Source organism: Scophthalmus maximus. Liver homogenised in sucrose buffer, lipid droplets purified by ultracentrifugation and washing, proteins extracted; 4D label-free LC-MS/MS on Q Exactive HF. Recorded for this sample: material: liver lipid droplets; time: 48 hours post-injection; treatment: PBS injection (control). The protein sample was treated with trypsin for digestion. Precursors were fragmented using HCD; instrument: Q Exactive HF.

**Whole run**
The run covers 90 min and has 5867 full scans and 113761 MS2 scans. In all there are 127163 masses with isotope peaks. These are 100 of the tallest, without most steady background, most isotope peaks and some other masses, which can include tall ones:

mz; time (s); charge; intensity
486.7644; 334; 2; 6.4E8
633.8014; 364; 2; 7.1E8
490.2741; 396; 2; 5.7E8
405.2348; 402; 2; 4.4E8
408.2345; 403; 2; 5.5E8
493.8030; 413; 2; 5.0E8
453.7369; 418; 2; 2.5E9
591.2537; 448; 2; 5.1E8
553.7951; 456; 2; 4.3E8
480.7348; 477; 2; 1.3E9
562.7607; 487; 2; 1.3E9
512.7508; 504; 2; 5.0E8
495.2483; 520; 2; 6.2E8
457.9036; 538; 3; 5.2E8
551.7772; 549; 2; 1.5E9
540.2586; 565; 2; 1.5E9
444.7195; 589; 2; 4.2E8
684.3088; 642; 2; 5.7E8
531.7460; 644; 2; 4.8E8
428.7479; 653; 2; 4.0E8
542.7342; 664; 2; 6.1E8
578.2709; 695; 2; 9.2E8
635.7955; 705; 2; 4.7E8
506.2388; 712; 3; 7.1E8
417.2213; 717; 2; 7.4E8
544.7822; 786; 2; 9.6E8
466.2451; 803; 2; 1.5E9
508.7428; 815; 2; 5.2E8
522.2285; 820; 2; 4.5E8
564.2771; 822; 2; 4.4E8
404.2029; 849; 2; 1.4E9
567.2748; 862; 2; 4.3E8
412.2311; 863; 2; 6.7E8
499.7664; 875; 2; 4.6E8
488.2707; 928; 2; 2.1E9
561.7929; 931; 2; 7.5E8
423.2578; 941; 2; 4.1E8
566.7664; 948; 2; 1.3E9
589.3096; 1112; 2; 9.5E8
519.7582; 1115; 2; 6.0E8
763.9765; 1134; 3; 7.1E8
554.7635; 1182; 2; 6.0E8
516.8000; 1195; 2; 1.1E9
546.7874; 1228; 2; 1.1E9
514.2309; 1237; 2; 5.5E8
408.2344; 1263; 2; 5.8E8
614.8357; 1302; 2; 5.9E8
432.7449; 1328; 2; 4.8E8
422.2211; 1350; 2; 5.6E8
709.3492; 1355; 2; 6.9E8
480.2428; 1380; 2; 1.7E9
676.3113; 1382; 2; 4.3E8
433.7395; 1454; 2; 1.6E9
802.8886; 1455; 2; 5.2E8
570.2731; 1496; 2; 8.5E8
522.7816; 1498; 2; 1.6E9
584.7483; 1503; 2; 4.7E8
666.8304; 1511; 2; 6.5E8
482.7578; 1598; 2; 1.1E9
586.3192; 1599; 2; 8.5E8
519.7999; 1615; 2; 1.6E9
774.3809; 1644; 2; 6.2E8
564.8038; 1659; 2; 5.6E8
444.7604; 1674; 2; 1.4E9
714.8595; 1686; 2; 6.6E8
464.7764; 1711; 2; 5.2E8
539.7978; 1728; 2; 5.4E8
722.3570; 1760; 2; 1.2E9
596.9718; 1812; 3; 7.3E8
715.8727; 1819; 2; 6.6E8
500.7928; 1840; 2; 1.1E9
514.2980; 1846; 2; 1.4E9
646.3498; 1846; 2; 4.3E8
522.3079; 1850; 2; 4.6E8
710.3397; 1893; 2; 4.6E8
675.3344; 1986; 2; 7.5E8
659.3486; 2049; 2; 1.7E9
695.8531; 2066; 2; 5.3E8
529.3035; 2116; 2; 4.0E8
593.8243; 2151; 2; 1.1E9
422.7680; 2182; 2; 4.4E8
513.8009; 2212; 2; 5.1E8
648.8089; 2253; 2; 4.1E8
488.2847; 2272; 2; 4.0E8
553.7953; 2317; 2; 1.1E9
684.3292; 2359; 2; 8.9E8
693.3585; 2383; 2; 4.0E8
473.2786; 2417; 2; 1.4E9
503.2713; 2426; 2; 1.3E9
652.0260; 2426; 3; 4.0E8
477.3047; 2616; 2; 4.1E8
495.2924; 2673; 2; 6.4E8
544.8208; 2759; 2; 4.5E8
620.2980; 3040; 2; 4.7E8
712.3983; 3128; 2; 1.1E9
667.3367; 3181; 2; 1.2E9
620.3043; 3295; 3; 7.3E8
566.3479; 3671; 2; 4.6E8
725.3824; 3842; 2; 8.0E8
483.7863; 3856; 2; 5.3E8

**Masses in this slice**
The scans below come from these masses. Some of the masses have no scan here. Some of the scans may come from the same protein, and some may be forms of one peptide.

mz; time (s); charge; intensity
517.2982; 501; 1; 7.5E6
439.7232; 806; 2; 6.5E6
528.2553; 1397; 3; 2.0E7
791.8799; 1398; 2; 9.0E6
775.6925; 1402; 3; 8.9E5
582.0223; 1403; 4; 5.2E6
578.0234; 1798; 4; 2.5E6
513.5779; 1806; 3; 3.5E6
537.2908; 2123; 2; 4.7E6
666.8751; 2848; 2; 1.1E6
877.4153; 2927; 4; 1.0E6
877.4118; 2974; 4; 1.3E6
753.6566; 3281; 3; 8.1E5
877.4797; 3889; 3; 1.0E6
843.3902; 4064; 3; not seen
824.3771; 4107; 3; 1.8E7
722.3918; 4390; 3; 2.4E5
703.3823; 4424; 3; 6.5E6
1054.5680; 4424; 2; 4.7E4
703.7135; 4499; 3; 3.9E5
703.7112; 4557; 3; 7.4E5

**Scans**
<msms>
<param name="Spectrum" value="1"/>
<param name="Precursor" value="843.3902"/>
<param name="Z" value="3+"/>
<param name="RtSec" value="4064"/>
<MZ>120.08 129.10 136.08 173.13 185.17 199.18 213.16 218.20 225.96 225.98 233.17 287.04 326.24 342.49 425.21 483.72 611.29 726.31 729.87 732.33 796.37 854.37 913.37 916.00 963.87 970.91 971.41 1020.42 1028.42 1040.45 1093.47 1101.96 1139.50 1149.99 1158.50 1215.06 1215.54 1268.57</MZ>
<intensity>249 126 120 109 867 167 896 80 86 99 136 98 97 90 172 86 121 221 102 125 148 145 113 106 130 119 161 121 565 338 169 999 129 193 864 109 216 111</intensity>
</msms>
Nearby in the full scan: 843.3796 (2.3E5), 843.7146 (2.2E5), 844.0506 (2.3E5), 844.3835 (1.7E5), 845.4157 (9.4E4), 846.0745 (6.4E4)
Peak assignments:
  425.21 y3 +SYR
  611.29 y5 +AD
  726.31 y6 +D
  854.37 y7 +Q
  1040.45 y8 +W
  1139.50 y9 +V
  1268.57 y10 +E
  913.37 y14 2+
  970.91 y15 2+ +D
  1028.42 y16 2+ +D
  1101.96 y17 2+ +F
  1158.50 y18 2+ +I
  1215.06 y19 2+ +L
  213.16 b2 +VL
  326.24 b3 +I
  1149.99 y18-NH3 2+
  185.17 a2
  120.08 imm(F)
  136.08 imm(Y)
  971.41 y15 2+ iso1
Match: VLIFDDSFEH(+57.02)EVWQDADSYR 0.30 or VLIFDDSFE(+57.02)HEVWQDADSYR 0.05

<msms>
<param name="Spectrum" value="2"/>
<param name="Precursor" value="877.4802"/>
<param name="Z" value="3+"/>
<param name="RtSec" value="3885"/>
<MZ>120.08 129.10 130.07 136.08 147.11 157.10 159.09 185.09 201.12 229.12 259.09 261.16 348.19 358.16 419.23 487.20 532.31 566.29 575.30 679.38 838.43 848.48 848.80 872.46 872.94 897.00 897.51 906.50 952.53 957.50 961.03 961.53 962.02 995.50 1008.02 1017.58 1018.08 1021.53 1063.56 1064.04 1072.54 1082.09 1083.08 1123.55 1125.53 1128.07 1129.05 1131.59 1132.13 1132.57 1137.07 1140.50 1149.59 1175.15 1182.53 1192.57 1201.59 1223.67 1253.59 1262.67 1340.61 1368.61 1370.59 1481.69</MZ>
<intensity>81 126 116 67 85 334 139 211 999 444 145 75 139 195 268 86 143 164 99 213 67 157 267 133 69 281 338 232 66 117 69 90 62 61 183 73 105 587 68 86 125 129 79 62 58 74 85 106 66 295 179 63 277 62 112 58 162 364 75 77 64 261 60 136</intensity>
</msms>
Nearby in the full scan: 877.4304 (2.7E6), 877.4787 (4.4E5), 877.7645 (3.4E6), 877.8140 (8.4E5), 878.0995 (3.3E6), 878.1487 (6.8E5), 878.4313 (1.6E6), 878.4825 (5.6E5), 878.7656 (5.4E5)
Peak assignments:
  147.11 y1 +K
  848.48 y15 2+
  897.00 y16 2+ +P
  961.03 y17 2+ +Q
  1017.58 y18 2+ +I
  1082.09 y19 2+ +E
  1175.15 y21 2+ +SV
  1223.67 y22 2+ +P
  185.09 b2 +SP
  838.43 b8
  129.10 y1-H2O
  201.12 y2-NH3
  157.10 a2
  120.08 imm(F)
  897.51 y16 2+ iso1
  961.53 y17 2+ iso1
  1018.08 y18 2+ iso1
Match: SPPSVEIQPPFLRPPLSEAQLEAK 0.90

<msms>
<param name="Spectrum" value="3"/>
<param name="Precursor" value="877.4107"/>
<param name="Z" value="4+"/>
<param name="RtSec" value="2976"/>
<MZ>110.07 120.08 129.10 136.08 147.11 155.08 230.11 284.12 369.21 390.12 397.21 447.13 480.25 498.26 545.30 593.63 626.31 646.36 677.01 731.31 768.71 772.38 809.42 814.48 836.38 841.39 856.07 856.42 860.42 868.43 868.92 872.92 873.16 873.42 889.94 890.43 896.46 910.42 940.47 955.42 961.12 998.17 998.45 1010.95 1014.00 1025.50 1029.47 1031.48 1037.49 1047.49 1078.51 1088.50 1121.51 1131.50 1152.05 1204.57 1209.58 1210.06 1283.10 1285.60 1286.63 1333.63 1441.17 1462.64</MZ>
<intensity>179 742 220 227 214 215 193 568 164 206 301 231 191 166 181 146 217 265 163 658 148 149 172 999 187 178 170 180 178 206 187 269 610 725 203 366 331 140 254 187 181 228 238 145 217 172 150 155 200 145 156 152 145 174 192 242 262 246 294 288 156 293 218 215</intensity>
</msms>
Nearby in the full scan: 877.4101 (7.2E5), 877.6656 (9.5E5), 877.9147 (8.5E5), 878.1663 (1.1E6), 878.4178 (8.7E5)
Peak assignments:
  147.11 y1 +K
  545.30 y5
  646.36 y6 +T
  809.42 y7 +Y
  896.46 y8 +S
  1025.50 y9 +E
  1285.60 y11 +PY
  889.94 y15 2+
  593.63 y15 3+
  940.47 y16 2+ +T
  1014.00 y17 2+ +F
  1078.51 y18 2+ +E
  1152.05 y19 2+ +F
  1209.58 y20 2+ +D
  1283.10 y21 2+ +F
  1333.63 y22 2+ +T
  1441.17 y24 2+ +SQ
  961.12 y24 3+
  1037.49 y26 3+ +TQ
  155.08 b2 +PG
  284.12 b3 +E
  397.21 b4 +I
  498.26 b5 +T
  626.31 b6 +Q
  841.39 b8 +SQ
  1204.57 b11 +TFD
  1047.49 b18 2+
  129.10 y1-H2O
  480.25 b5-H2O
  1462.64 b13-H2O
  369.21 a4
  872.92 precursor-H2O 4+
  873.16 precursor-NH3 4+
  230.11 int TQ
  110.07 imm(H)
  120.08 imm(F)
  136.08 imm(Y)
  873.42 precursor-NH3 4+ iso1
Match: PGEITQSQTFDFEFTHVEKPYESYTGQNVK 0.50 or PGELTQSQTFDFEFTHVEKPYESYTGQNVK 0.50

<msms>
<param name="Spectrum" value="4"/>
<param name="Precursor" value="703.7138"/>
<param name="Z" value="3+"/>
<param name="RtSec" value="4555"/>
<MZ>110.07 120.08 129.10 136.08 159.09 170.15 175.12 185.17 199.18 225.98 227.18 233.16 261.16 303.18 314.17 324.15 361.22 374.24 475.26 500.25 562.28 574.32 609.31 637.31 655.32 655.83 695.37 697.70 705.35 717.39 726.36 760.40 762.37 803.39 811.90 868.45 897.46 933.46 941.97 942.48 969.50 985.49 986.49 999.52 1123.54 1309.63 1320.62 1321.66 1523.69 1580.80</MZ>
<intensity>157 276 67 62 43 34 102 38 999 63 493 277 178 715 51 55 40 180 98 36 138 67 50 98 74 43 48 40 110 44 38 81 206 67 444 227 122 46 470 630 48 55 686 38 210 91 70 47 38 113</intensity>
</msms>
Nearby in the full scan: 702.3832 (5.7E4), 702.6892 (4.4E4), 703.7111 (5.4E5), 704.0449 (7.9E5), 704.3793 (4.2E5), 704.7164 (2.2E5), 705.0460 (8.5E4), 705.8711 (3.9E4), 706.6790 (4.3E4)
Peak assignments:
  175.12 y1 +R
  303.18 y2 +Q
  760.40 y6
  986.49 y8 +PE
  1123.54 y9 +H
  562.28 y9 2+
  1309.63 y10 +W
  655.32 y10 2+
  762.37 y12 2+ +DV
  811.90 y13 2+ +V
  868.45 y14 2+ +I
  941.97 y15 2+ +F
  227.18 b2 +LI
  374.24 b3 +F
  803.39 y13-NH3 2+
  933.46 y15-NH3 2+
  199.18 a2
  697.70 precursor-H2O 3+
  233.16 int IF-CO
  261.16 int IF
  314.17 int VDV
  324.15 int WH
  475.26 int FIVD
  110.07 imm(H)
  120.08 imm(F)
  159.09 imm(W)
  942.48 y15 2+ iso1
Match: LIFIVDVWHPELTQN(+0.98)QR 0.98

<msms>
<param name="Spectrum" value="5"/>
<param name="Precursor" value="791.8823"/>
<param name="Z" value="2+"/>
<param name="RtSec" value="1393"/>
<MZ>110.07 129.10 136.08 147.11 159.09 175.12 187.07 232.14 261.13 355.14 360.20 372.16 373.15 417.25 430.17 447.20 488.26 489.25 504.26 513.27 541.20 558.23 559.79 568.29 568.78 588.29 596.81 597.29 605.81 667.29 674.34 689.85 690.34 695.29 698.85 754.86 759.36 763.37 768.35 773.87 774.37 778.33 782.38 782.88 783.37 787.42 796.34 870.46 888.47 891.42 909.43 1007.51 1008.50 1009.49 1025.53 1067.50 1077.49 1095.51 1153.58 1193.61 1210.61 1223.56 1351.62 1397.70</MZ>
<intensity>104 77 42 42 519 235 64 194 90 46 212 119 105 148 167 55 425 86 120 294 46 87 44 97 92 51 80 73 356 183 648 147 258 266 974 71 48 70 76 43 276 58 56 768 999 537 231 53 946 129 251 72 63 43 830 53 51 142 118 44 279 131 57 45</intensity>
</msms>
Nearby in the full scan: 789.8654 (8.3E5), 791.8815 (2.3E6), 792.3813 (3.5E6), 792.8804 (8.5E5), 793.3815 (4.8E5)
Peak assignments:
  175.12 y1 +R
  232.14 y2 +G
  360.20 y3 +Q
  488.26 y4 +Q
  674.34 y5 +W
  787.42 y6 +L
  888.47 y7 +T
  1025.53 y8 +H
  513.27 y8 2+
  1153.58 y9 +Q
  1210.61 y10 +G
  605.81 y10 2+
  698.85 y11 2+ +W
  763.37 y12 2+ +E
  187.07 b2 +GE
  373.15 b3 +W
  430.17 b4 +G
  558.23 b5 +Q
  695.29 b6 +H
  796.34 b7 +T
  909.43 b8 +L
  1095.51 b9 +W
  1223.56 b10 +Q
  1351.62 b11 +Q
  870.46 y7-H2O
  1007.51 y8-H2O
  1008.50 y8-NH3
  504.26 y8-H2O 2+
  568.29 y9-H2O 2+
  568.78 y9-NH3 2+
  596.81 y10-H2O 2+
  597.29 y10-NH3 2+
  689.85 y11-H2O 2+
  690.34 y11-NH3 2+
  355.14 b3-H2O
  541.20 b5-NH3
  778.33 b7-H2O
  891.42 b8-H2O
  1077.49 b9-H2O
  667.29 a6
  1067.50 a9
  782.88 precursor-H2O 2+
  783.37 precursor-NH3 2+
  110.07 imm(H)
  159.09 imm(W)
Match: GEWGQHTLWQQGR 0.99

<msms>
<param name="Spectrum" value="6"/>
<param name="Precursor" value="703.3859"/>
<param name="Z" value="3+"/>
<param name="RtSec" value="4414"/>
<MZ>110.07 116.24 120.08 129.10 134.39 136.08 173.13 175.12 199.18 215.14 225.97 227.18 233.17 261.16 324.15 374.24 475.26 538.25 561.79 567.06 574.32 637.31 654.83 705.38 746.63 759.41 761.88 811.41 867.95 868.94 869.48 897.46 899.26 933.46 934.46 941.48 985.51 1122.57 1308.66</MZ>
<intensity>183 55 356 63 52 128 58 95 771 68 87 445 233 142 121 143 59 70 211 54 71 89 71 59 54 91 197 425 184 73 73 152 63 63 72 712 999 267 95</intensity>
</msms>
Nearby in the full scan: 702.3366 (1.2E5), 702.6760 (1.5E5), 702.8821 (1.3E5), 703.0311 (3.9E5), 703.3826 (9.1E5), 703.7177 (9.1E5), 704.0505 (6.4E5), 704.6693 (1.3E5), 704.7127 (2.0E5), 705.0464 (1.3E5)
Relative to scan 4, this peptide measures about 0.98 Da lighter. The peaks in common include scan 4's b2, b3 and y1. Moved by the same mass, divided by the ion's charge: that scan's y6 to 759.41, y8 to 985.51, y9 to 1122.57, y9 2+ to 561.79, y10 to 1308.66.
Peak assignments:
  175.12 y1 +R
  759.41 y6
  985.51 y8 +PE
  1122.57 y9 +H
  561.79 y9 2+
  1308.66 y10 +W
  654.83 y10 2+
  761.88 y12 2+ +DV
  811.41 y13 2+ +V
  867.95 y14 2+ +I
  941.48 y15 2+ +F
  227.18 b2 +LI
  374.24 b3 +F
  199.18 a2
  215.14 int LT
  233.17 int IF-CO
  261.16 int IF
  324.15 int WH
  475.26 int FIVD
  538.25 int DVWH
  110.07 imm(H)
  120.08 imm(F)
Match: LIFIVDVWHPELTQNQR 0.90

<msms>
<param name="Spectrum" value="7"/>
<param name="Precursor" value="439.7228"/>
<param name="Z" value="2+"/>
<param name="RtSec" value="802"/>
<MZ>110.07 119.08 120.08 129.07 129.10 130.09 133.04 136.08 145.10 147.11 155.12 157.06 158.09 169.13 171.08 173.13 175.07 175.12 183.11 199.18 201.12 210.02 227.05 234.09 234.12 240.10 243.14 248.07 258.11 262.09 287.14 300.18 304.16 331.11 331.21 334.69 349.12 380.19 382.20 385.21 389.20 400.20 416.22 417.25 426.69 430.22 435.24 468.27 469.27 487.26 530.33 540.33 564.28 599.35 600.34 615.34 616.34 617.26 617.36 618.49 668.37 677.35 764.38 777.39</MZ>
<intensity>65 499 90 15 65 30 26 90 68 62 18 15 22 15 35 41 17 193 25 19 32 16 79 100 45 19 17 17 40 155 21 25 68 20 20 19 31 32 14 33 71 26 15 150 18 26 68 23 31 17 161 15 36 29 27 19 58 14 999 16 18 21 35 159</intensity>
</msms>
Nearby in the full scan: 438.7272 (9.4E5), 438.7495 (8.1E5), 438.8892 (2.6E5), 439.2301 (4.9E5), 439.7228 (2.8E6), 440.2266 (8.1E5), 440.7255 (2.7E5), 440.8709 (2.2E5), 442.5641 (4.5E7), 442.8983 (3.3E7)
Peak assignments:
  175.12 y1 +R
  304.16 y2 +E
  417.25 y3 +L
  530.33 y4 +L
  617.36 y5 +S
  777.39 y6 +C(+57.02)
  389.20 y6 2+
  262.09 b2 +TC(+57.02)
  349.12 b3 +S
  158.09 y1-NH3
  287.14 y2-NH3
  599.35 y5-H2O
  300.18 y5-H2O 2+
  380.19 y6-H2O 2+
  331.11 b3-H2O
  234.09 a2
  173.13 int SL-CO
  183.11 int SL-H2O
  201.12 int SL
  243.14 int LE
  248.07 int C(+57.02)S
  133.04 imm(C(cam))
Match: TC(+57.02)SLLER 0.99

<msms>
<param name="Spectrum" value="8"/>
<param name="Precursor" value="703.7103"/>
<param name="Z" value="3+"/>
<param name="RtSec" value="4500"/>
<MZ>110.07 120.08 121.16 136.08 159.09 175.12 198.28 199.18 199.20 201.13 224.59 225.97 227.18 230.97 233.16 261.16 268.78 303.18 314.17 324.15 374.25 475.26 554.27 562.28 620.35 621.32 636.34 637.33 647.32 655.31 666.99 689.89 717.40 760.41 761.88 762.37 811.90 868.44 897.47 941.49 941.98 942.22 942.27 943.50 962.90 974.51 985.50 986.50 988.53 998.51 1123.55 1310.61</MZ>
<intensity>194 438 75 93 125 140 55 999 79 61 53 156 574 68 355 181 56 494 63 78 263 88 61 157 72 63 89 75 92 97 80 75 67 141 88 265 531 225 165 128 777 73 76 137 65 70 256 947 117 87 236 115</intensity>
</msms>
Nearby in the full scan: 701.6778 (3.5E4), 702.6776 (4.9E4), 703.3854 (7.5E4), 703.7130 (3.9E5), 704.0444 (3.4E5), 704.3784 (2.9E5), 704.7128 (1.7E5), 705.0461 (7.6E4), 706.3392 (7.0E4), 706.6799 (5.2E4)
Same precursor as scan 4. Recurring here: scan 4's y8, y9, y9 2+, y10 2+, y12 2+, y13 2+, y14 2+ and y15 2+.
Peak assignments:
  175.12 y1 +R
  303.18 y2 +Q
  647.32 y5 +TQN(+0.98)
  760.41 y6 +L
  986.50 y8 +PE
  1123.55 y9 +H
  562.28 y9 2+
  655.31 y10 2+ +W
  762.37 y12 2+ +DV
  811.90 y13 2+ +V
  868.44 y14 2+ +I
  941.98 y15 2+ +F
  998.51 y16 2+ +I
  227.18 b2 +LI
  374.25 b3 +F
  199.18 a2
  233.16 int IF-CO
  261.16 int IF
  314.17 int VDV
  324.15 int WH
  475.26 int FIVD
  110.07 imm(H)
  120.08 imm(F)
  159.09 imm(W)
Match: LIFIVDVWHPELTQN(+0.98)QR 0.98

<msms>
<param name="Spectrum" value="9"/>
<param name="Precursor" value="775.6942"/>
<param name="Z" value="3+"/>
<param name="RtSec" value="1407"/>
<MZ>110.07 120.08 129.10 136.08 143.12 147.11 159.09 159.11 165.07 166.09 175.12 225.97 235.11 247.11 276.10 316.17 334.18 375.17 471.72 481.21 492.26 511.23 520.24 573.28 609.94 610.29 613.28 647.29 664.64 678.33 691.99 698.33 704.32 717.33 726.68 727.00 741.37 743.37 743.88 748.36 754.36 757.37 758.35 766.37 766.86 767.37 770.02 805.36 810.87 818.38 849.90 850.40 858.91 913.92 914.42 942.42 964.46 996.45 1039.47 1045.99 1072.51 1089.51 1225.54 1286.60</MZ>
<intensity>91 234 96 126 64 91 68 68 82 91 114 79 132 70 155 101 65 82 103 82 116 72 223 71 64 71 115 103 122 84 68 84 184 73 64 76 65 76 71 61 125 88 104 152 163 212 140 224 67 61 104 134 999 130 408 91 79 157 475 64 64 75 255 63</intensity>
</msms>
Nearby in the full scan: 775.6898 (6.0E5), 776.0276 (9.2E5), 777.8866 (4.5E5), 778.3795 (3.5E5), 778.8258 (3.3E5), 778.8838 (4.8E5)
Peak assignments:
  175.12 y1 +R
  647.29 y5
  704.32 y6 +G
  805.36 y7 +T
  942.42 y8 +H
  471.72 y8 2+
  1039.47 y9 +P
  520.24 y9 2+
  613.28 y10 2+ +W
  858.91 y15 2+
  996.45 y17 2+ +M(+15.99)Q
  664.64 y17 3+
  1045.99 y18 2+ +V
  1089.51 y19 2+ +S
  726.68 y19 3+
  235.11 b2 +FS
  334.18 b3 +V
  481.21 b4 +M(+15.99)
  1286.60 b11
  511.23 y9-H2O 2+
  849.90 y15-H2O 2+
  850.40 y15-NH3 2+
  913.92 y16-H2O 2+
  914.42 y16-NH3 2+
  964.46 y17-CH4SO 2+
  316.17 b3-H2O
  754.36 precursor-CH4SO 3+
  770.02 precursor-NH3 3+
  247.11 int VM(+15.99)
  276.10 int M(+15.99)Q
  375.17 int VM(+15.99)Q
  492.26 int PGTHV
  110.07 imm(H)
  120.08 imm(F)
  159.09 imm(W)
Match: FSVM(+15.99)QPGTHVWPHTGPTNC(+57.02)R 0.99

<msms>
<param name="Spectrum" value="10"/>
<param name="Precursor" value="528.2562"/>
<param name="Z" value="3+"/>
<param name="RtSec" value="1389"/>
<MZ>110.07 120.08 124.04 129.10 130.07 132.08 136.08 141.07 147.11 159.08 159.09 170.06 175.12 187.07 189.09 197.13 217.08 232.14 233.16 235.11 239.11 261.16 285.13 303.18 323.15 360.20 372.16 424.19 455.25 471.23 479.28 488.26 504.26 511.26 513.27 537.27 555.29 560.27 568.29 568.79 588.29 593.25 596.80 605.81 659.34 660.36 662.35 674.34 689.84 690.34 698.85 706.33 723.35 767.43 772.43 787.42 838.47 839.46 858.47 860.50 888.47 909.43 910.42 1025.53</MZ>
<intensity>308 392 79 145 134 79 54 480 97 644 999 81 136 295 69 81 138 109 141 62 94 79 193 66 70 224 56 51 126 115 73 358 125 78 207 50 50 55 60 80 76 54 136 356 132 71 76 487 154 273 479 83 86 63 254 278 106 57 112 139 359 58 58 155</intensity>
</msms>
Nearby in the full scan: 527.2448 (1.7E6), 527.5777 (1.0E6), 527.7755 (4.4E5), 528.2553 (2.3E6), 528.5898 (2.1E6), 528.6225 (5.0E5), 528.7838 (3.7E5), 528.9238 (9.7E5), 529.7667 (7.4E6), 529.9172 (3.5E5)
Same neutral mass as scan 5, at another charge and at about the same time. Shared peaks include that scan's y4, y5, y6, y7, y8, y8 2+, y10 2+ and y11 2+.
Peak assignments:
  175.12 y1 +R
  232.14 y2 +G
  360.20 y3 +Q
  488.26 y4 +Q
  674.34 y5 +W
  787.42 y6 +L
  888.47 y7 +T
  1025.53 y8 +H
  513.27 y8 2+
  605.81 y10 2+ +GQ
  698.85 y11 2+ +W
  187.07 b2 +GE
  909.43 b8
  471.23 y4-NH3
  504.26 y8-H2O 2+
  568.29 y9-H2O 2+
  568.79 y9-NH3 2+
  596.80 y10-H2O 2+
  689.84 y11-H2O 2+
  690.34 y11-NH3 2+
  159.08 a2
  239.11 int HT
  323.15 int GQH
  372.16 int WGQ
  424.19 int GQHT
  110.07 imm(H)
  159.09 imm(W)
  910.42 b8 iso1
Match: GEWGQHTLWQQGR 0.99

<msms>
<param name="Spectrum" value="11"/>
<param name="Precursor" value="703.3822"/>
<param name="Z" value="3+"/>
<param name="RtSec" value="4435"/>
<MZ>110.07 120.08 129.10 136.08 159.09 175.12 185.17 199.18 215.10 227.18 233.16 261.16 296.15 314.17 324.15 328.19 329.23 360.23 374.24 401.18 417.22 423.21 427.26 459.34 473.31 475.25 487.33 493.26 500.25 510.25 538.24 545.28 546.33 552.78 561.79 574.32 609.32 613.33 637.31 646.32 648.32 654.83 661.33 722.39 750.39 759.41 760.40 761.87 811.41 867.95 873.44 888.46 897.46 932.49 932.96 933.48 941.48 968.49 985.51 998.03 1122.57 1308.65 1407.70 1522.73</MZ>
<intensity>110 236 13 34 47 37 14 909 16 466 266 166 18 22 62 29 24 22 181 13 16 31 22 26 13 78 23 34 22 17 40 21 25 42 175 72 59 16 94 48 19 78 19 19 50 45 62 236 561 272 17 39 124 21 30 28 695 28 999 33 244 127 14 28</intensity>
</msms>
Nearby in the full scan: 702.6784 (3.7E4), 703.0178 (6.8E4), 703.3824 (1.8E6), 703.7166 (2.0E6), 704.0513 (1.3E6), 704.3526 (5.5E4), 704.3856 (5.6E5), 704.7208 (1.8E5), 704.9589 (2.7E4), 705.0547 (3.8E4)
The same precursor as scan 6 and at about the same time. Recurring here: scan 6's y9, y9 2+, y10, y10 2+, y12 2+, y13 2+, y14 2+ and y15 2+.
Peak assignments:
  175.12 y1 +R
  417.22 y3 +NQ
  545.28 y4 +Q
  646.32 y5 +T
  759.41 y6 +L
  888.46 y7 +E
  985.51 y8 +P
  493.26 y8 2+
  1122.57 y9 +H
  561.79 y9 2+
  1308.65 y10 +W
  654.83 y10 2+
  761.87 y12 2+ +DV
  811.41 y13 2+ +V
  867.95 y14 2+ +I
  941.48 y15 2+ +F
  998.03 y16 2+ +I
  227.18 b2 +LI
  374.24 b3 +F
  487.33 b4 +I
  968.49 y8-NH3
  552.78 y9-H2O 2+
  932.49 y15-H2O 2+
  932.96 y15-NH3 2+
  199.18 a2
  459.34 a4
  215.10 int VD
  233.16 int IF-CO
  261.16 int IF
  296.15 int WH-CO
  314.17 int VDV
  324.15 int WH
  328.19 int IVD
  360.23 int FIV
  401.18 int DVW
  423.21 int VWH
  427.26 int IVDV
  473.31 int IFIV
  475.25 int FIVD
  500.25 int VDVW
  538.24 int DVWH
  110.07 imm(H)
  120.08 imm(F)
  159.09 imm(W)
Match: LIFIVDVWHPELTQNQR 0.99

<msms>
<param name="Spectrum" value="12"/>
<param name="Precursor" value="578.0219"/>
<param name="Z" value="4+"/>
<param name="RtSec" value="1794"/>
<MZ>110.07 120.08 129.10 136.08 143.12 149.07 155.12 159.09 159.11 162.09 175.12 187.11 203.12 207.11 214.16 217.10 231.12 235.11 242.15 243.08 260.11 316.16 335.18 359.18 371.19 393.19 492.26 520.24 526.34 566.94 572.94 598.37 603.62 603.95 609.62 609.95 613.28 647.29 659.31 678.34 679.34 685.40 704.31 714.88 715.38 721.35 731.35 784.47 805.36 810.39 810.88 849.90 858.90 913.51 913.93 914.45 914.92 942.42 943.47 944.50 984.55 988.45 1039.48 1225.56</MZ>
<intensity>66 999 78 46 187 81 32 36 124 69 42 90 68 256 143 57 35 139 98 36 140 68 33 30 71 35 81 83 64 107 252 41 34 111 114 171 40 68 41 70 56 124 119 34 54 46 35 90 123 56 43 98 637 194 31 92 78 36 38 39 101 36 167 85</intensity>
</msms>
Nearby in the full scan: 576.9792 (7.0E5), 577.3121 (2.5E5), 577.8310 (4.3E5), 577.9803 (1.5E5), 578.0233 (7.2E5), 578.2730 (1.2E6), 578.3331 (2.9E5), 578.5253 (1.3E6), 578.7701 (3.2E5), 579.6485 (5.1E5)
Relative to scan 9, the neutral mass is about 16.00 Da lighter. Recurring here: scan 9's y5, y6, y7, y8, y9, y9 2+, y10 2+ and y15 2+. Moved by the same mass, divided by the ion's charge: scan 9's y17 2+ to 988.45, y17 3+ to 659.31, y19 3+ to 721.35.
Peak assignments:
  175.12 y1 +R
  647.29 y5
  704.31 y6 +G
  805.36 y7 +T
  942.42 y8 +H
  1039.48 y9 +P
  520.24 y9 2+
  1225.56 y10 +W
  613.28 y10 2+
  731.35 y12 2+ +HV
  810.39 y14 2+ +GT
  858.90 y15 2+ +P
  572.94 y15 3+
  988.45 y17 2+ +MQ
  659.31 y17 3+
  721.35 y19 3+ +SV
  235.11 b2 +FS
  849.90 y15-H2O 2+
  913.93 y16-H2O 2+
  217.10 b2-H2O
  316.16 b3-H2O
  207.11 a2
  159.11 int SV-CO
  187.11 int SV
  203.12 int VM-CO
  231.12 int VM
  260.11 int MQ
  359.18 int VMQ
  393.19 int PGTH
  492.26 int PGTHV
  678.34 int PGTHVW
  110.07 imm(H)
  120.08 imm(F)
  159.09 imm(W)
Match: FSVMQPGTHVWPHTGPTNC(+57.02)R 0.99

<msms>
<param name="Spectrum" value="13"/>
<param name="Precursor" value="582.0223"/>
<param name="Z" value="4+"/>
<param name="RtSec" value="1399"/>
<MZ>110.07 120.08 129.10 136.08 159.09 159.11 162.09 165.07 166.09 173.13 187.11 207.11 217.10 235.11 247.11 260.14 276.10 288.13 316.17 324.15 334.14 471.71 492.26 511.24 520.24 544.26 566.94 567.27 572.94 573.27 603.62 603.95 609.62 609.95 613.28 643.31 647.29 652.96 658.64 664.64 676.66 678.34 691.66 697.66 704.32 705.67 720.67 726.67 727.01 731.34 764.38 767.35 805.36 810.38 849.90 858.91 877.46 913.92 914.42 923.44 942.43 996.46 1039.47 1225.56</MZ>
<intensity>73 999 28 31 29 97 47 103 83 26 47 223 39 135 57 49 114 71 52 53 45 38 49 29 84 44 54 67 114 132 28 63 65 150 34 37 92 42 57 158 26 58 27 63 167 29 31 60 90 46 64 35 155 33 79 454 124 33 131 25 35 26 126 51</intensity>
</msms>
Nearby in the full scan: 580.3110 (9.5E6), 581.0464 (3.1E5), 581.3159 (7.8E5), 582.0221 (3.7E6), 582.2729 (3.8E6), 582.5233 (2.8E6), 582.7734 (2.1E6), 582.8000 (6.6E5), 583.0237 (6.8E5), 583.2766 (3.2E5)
The same neutral mass as scan 9, in a different charge state and at about the same time. Shared peaks include that scan's y8 2+, y9, y9 2+, y10 2+, y15 2+, y17 2+, y17 3+ and y19 3+.
Peak assignments:
  647.29 y5
  324.15 y5 2+
  704.32 y6 +G
  805.36 y7 +T
  942.43 y8 +H
  471.71 y8 2+
  1039.47 y9 +P
  520.24 y9 2+
  1225.56 y10 +W
  613.28 y10 2+
  731.34 y12 2+ +HV
  810.38 y14 2+ +GT
  858.91 y15 2+ +P
  572.94 y15 3+
  996.46 y17 2+ +M(+15.99)Q
  664.64 y17 3+
  697.66 y18 3+ +V
  726.67 y19 3+ +S
  235.11 b2 +FS
  511.24 y9-H2O 2+
  849.90 y15-H2O 2+
  913.92 y16-H2O 2+
  914.42 y16-NH3 2+
  217.10 b2-H2O
  316.17 b3-H2O
  207.11 a2
  159.11 int SV-CO
  187.11 int SV
  247.11 int VM(+15.99)
  276.10 int M(+15.99)Q
  492.26 int PGTHV
  678.34 int PGTHVW
  110.07 imm(H)
  120.08 imm(F)
  159.09 imm(W)
  573.27 y15 3+ iso1
  727.01 y19 3+ iso1
Match: FSVM(+15.99)QPGTHVWPHTGPTNC(+57.02)R 0.99

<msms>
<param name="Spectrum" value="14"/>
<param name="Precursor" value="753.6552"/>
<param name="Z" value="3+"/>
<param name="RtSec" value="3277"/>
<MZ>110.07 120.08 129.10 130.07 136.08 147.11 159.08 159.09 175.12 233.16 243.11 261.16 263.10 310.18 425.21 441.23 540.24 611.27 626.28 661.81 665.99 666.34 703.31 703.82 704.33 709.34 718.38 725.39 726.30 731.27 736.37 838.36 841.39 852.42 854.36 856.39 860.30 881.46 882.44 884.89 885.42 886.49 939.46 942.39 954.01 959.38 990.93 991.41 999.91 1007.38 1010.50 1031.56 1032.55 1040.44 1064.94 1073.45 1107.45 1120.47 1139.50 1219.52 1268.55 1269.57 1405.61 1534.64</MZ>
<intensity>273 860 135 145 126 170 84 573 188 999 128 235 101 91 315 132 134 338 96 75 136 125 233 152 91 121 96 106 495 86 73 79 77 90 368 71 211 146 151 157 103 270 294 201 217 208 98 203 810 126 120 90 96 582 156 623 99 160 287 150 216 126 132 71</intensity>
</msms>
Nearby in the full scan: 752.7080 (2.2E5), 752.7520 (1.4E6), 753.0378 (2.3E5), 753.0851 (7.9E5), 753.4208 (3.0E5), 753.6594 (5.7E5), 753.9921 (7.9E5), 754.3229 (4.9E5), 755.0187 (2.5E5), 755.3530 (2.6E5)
Peak assignments:
  175.12 y1 +R
  425.21 y3 +SY
  540.24 y4 +D
  611.27 y5 +A
  726.30 y6 +D
  1040.44 y8 +WQ
  1139.50 y9 +V
  1268.55 y10 +E
  1534.64 y12 +EH
  884.89 y14 2+ +SF
  942.39 y15 2+ +D
  999.91 y16 2+ +D
  1073.45 y17 2+ +F
  261.16 b2 +IF
  854.36 b7
  991.41 b8 +H
  1120.47 b9 +E
  1219.52 b10 +V
  1405.61 b11 +W
  703.31 b11 2+
  626.28 y10-NH3 2+
  1064.94 y17-NH3 2+
  233.16 a2
  263.10 int FD
  110.07 imm(H)
  120.08 imm(F)
  136.08 imm(Y)
  159.09 imm(W)
Match: IFDDSFEHEVWQDADSYR 0.99

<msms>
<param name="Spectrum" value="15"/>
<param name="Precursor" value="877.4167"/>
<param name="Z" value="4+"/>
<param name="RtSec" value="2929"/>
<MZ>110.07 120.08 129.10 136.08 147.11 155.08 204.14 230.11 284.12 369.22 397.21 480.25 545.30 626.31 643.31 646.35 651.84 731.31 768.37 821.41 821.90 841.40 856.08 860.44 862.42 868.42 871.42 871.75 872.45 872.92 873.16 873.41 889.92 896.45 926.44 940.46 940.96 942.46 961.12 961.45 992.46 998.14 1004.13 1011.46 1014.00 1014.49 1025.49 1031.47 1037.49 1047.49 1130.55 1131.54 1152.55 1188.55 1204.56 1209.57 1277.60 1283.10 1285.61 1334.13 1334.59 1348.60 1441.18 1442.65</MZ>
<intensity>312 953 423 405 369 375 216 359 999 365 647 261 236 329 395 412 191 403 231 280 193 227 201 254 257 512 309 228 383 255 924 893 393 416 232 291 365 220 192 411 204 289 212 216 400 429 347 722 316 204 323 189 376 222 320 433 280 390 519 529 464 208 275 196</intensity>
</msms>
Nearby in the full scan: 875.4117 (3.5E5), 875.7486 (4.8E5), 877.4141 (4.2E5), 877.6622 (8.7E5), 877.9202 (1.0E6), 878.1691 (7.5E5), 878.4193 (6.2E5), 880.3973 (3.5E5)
Peak assignments:
  147.11 y1 +K
  545.30 y5
  646.35 y6 +T
  896.45 y8 +SY
  1025.49 y9 +E
  1188.55 y10 +Y
  1285.61 y11 +P
  643.31 y11 2+
  821.41 y14 2+ +VEK
  889.92 y15 2+ +H
  940.46 y16 2+ +T
  1014.00 y17 2+ +F
  768.37 y19 3+ +FE
  1209.57 y20 2+ +D
  1283.10 y21 2+ +F
  1441.18 y24 2+ +SQT
  961.12 y24 3+
  1037.49 y26 3+ +TQ
  155.08 b2 +PG
  284.12 b3 +E
  397.21 b4 +I
  626.31 b6 +TQ
  841.40 b8 +SQ
  942.46 b9 +T
  1204.56 b11 +FD
  1047.49 b18 2+
  129.10 y1-H2O
  480.25 b5-H2O
  1334.59 b12-NH3
  369.22 a4
  872.92 precursor-H2O 4+
  873.16 precursor-NH3 4+
  230.11 int TQ
  110.07 imm(H)
  120.08 imm(F)
  136.08 imm(Y)
  873.41 precursor-NH3 4+ iso1
  940.96 y16 2+ iso1
  961.45 y24 3+ iso1
Match: PGEITQSQTFDFEFTHVEKPYESYTGQNVK 0.50 or PGELTQSQTFDFEFTHVEKPYESYTGQNVK 0.50

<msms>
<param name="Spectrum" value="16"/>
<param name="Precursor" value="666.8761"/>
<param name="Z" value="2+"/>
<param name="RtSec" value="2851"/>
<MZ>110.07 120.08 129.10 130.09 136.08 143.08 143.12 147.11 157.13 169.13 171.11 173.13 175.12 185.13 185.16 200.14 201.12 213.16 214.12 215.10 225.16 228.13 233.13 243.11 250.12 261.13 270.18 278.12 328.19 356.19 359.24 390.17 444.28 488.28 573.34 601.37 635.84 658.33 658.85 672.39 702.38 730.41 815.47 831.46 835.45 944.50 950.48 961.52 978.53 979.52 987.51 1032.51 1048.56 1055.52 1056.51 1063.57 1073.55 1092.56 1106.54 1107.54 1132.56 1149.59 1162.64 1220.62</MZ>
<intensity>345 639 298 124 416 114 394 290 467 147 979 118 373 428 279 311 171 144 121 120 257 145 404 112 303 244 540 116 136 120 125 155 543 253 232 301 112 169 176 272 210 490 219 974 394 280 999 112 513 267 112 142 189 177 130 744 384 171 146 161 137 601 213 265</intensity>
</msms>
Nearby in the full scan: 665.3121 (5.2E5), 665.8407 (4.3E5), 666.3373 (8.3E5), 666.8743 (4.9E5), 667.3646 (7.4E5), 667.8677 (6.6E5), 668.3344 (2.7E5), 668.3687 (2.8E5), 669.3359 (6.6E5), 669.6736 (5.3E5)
Peak assignments:
  147.11 y1 +K
  444.28 y4 +PTV
  672.39 y6 +VE
  835.45 y7 +Y
  950.48 y8 +D
  1063.57 y9 +L
  1162.64 y10 +V
  171.11 b2 +VA
  270.18 b3 +V
  129.10 y1-H2O
  130.09 y1-NH3
  328.19 y6-NH3 2+
  143.12 a2
  136.08 imm(Y)
Match: VAVLDYVEPTVK 0.99

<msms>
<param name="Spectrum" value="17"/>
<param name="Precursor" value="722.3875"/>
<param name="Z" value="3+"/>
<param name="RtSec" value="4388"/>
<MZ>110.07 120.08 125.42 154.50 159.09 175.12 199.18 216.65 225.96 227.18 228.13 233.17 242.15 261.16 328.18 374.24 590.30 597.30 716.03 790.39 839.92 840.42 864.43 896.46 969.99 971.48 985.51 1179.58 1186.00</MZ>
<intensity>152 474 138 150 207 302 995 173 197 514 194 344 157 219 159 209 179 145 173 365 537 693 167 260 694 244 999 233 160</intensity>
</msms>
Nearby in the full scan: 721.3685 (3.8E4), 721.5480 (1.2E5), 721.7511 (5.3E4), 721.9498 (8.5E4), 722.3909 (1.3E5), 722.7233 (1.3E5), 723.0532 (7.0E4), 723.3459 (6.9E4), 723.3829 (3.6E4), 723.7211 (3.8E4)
Peak assignments:
  175.12 y1 +R
  985.51 y8
  1179.58 y9 +H(+57.02)
  590.30 y9 2+
  790.39 y12 2+ +DVW
  839.92 y13 2+ +V
  896.46 y14 2+ +I
  969.99 y15 2+ +F
  227.18 b2 +LI
  374.24 b3 +F
  199.18 a2
  233.17 int IF-CO
  261.16 int IF
  110.07 imm(H)
  120.08 imm(F)
  159.09 imm(W)
  840.42 y13 2+ iso1
Match: LIFIVDVWH(+57.02)PELTQNQR 0.40

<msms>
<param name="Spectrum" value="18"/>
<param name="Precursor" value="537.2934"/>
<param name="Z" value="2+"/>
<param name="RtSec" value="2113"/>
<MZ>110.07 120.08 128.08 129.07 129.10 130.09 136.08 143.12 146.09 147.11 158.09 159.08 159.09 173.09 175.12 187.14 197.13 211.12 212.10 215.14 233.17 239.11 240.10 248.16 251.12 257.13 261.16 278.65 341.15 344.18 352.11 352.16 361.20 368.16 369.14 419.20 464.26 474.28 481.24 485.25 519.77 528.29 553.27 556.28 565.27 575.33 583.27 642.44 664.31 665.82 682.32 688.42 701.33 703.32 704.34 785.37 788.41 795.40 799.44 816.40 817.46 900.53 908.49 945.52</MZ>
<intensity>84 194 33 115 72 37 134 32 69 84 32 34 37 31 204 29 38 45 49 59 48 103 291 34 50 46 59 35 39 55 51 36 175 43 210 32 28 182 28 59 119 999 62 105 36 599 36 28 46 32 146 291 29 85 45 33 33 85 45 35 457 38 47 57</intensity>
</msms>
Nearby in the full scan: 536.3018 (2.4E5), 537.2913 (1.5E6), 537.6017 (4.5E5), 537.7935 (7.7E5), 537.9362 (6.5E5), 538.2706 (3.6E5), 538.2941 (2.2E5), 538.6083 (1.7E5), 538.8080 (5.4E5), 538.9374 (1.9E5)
Peak assignments:
  175.12 y1 +R
  361.20 y2 +W
  474.28 y3 +L
  575.33 y4 +T
  688.42 y5 +I
  817.46 y6 +E
  945.52 y7 +Q
  257.13 b2 +QQ
  158.09 y1-NH3
  344.18 y2-NH3
  799.44 y6-H2O
  464.26 y7-H2O 2+
  239.11 b2-H2O
  240.10 b2-NH3
  368.16 b3-H2O
  369.14 b3-NH3
  481.24 b4-H2O
  583.27 b5-NH3
  528.29 precursor-H2O 2+
  187.14 int IT-CO
  197.13 int IT-H2O
  215.14 int IT
  159.09 imm(W)
Match: QQEITLWR 0.99

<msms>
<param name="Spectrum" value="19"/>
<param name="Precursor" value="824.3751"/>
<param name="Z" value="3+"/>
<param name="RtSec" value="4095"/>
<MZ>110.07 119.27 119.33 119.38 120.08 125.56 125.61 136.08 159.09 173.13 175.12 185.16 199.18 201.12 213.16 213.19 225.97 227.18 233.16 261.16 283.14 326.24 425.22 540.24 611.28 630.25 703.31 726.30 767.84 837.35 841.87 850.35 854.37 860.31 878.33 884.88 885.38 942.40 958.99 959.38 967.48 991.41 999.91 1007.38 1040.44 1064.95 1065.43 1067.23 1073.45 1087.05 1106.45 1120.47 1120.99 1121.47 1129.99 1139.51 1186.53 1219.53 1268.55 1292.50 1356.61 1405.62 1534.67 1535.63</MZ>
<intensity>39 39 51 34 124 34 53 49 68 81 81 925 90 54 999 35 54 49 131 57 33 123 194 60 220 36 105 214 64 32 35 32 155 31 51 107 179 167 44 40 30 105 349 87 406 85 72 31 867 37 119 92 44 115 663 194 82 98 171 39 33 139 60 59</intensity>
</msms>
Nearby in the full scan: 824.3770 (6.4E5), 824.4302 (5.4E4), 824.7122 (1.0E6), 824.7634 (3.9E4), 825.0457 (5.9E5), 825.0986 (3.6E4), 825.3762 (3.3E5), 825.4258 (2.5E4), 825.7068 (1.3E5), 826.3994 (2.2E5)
Relative to scan 14, this peptide measures about 212.16 Da heavier. The peaks in common include scan 14's y6, y8, y9, y10, y14 2+, y15 2+, y16 2+ and y17 2+.
Peak assignments:
  175.12 y1 +R
  425.22 y3 +SY
  540.24 y4 +D
  611.28 y5 +A
  726.30 y6 +D
  854.37 y7 +Q
  1040.44 y8 +W
  1139.51 y9 +V
  1268.55 y10 +E
  1405.62 y11 +H
  703.31 y11 2+
  1534.67 y12 +E
  767.84 y12 2+
  884.88 y14 2+ +SF
  942.40 y15 2+ +D
  999.91 y16 2+ +D
  1073.45 y17 2+ +F
  1129.99 y18 2+ +I
  1186.53 y19 2+ +L
  213.16 b2 +VL
  326.24 b3 +I
  991.41 y16-NH3 2+
  1120.99 y18-H2O 2+
  1121.47 y18-NH3 2+
  185.16 a2
  199.18 int LI-CO
  227.18 int LI
  233.16 int IF-CO
  261.16 int IF
  110.07 imm(H)
  120.08 imm(F)
  136.08 imm(Y)
  159.09 imm(W)
  885.38 y14 2+ iso1
Match: VLIFDDSFEHEVWQDADSYR 0.99

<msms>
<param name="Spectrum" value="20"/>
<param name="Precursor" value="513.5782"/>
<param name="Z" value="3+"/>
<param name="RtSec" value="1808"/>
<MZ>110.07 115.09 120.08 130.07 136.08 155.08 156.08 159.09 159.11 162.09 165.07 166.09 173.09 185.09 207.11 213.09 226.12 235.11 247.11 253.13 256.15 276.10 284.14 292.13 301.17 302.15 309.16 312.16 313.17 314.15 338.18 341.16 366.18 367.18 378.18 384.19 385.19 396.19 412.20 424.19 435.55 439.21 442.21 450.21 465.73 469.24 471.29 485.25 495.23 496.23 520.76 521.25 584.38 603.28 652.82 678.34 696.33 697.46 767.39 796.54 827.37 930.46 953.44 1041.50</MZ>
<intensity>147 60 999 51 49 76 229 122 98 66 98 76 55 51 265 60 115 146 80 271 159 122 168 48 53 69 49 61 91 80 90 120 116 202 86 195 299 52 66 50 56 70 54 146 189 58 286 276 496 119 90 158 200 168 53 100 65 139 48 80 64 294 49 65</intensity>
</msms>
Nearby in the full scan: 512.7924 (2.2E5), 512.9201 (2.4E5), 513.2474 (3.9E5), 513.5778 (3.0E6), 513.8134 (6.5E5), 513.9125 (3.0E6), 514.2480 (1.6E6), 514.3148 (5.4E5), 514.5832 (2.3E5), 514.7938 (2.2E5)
Compared with scan 13, this peptide measures about 786.35 Da lighter. Recurring here: that scan's b2. Moved by the same mass, divided by the ion's charge: that scan's y9 to 253.13 (y2 here), y10 to 439.21 (y3 here), y15 2+ to 465.73 (y8 2+ here), y17 2+ to 603.28 (y10 2+ here), y18 3+ to 435.55 (y11 3+ here).
Peak assignments:
  156.08 y1 +H
  253.13 y2 +P
  439.21 y3 +W
  930.46 y8
  465.73 y8 2+
  603.28 y10 2+ +M(+15.99)Q
  652.82 y11 2+ +V
  435.55 y11 3+
  696.33 y12 2+ +S
  235.11 b2 +FS
  1041.50 y9-NH3
  520.76 y9-H2O 2+
  521.25 y9-NH3 2+
  207.11 a2
  338.18 int THV
  678.34 int PGTHVW
  110.07 imm(H)
  120.08 imm(F)
  159.09 imm(W)
Match: FSVM(+15.99)QPGTHVWPH 0.99

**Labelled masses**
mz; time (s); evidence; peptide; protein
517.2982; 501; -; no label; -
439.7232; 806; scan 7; TC(+57.02)SLLER; Aspartyl/asparaginyl beta-hydroxylase-like (A0A8D3AI65)
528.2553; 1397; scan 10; GEWGQHTLWQQGR; Aspartyl/asparaginyl beta-hydroxylase-like (A0A8D3AI65)
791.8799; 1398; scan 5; GEWGQHTLWQQGR; Aspartyl/asparaginyl beta-hydroxylase-like (A0A8D3AI65)
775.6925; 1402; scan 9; FSVM(+15.99)QPGTHVWPHTGPTNC(+57.02)R; Aspartyl/asparaginyl beta-hydroxylase-like (A0A8D3AI65)
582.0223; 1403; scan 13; FSVM(+15.99)QPGTHVWPHTGPTNC(+57.02)R; Aspartyl/asparaginyl beta-hydroxylase-like (A0A8D3AI65)
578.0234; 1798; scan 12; FSVMQPGTHVWPHTGPTNC(+57.02)R; Aspartyl/asparaginyl beta-hydroxylase-like (A0A8D3AI65)
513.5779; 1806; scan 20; FSVM(+15.99)QPGTHVWPH; Aspartyl/asparaginyl beta-hydroxylase-like (A0A8D3AI65)
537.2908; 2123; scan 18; QQEITLWR; Vacuolar protein sorting-associated protein 26b-like (A0A2U9B4Y7)
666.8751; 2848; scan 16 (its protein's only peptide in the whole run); VAVLDYVEPTVK; Uncharacterized protein (A0A6A4SRG4) (rests on one peptide)
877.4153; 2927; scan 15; PGEITQSQTFDFEFTHVEKPYESYTGQNVK (I or L uncertain); Vacuolar protein sorting-associated protein 26b-like (A0A2U9B4Y7)
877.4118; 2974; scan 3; PGEITQSQTFDFEFTHVEKPYESYTGQNVK (I or L uncertain); Vacuolar protein sorting-associated protein 26b-like (A0A2U9B4Y7)
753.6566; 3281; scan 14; IFDDSFEHEVWQDADSYR; Aspartyl/asparaginyl beta-hydroxylase-like (A0A8D3AI65)
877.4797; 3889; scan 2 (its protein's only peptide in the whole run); SPPSVEIQPPFLRPPLSEAQLEAK; zdhhc5b (rests on one peptide)
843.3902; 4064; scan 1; VLIFDDSFEH(+57.02)EVWQDADSYR (only a guess); Aspartyl/asparaginyl beta-hydroxylase-like (A0A8D3AI65), if the peptide is right
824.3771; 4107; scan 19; VLIFDDSFEHEVWQDADSYR; Aspartyl/asparaginyl beta-hydroxylase-like (A0A8D3AI65)
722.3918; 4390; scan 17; LIFIVDVWH(+57.02)PELTQNQR (only a guess); Aspartyl/asparaginyl beta-hydroxylase-like (A0A8D3AI65), if the peptide is right
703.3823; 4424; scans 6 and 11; LIFIVDVWHPELTQNQR; Aspartyl/asparaginyl beta-hydroxylase-like (A0A8D3AI65)
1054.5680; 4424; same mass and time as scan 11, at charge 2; LIFIVDVWHPELTQNQR; Aspartyl/asparaginyl beta-hydroxylase-like (A0A8D3AI65)
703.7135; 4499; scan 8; LIFIVDVWHPELTQN(+0.98)QR; Aspartyl/asparaginyl beta-hydroxylase-like (A0A8D3AI65)
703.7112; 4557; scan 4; LIFIVDVWHPELTQN(+0.98)QR; Aspartyl/asparaginyl beta-hydroxylase-like (A0A8D3AI65)

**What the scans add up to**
- Scans 3, 15 and 18: 2 peptides of Vacuolar protein sorting-associated protein 26b-like (SMAX5B_004552, A0A2U9B4Y7). These scans cover residues 273-302 and 464-471 of its 524 residues.
- Scans 4, 5, 6, 7, 8, 9, 10, 11, 12, 13, 14, 19 and 20: 7 peptides of Aspartyl/asparaginyl beta-hydroxylase-like (LOC118290937, A0A8D3AI65). These scans cover residues 620-632, 644-650, 664-683 and 713-749 of its 755 residues. Scans 1 and 17 may belong here too.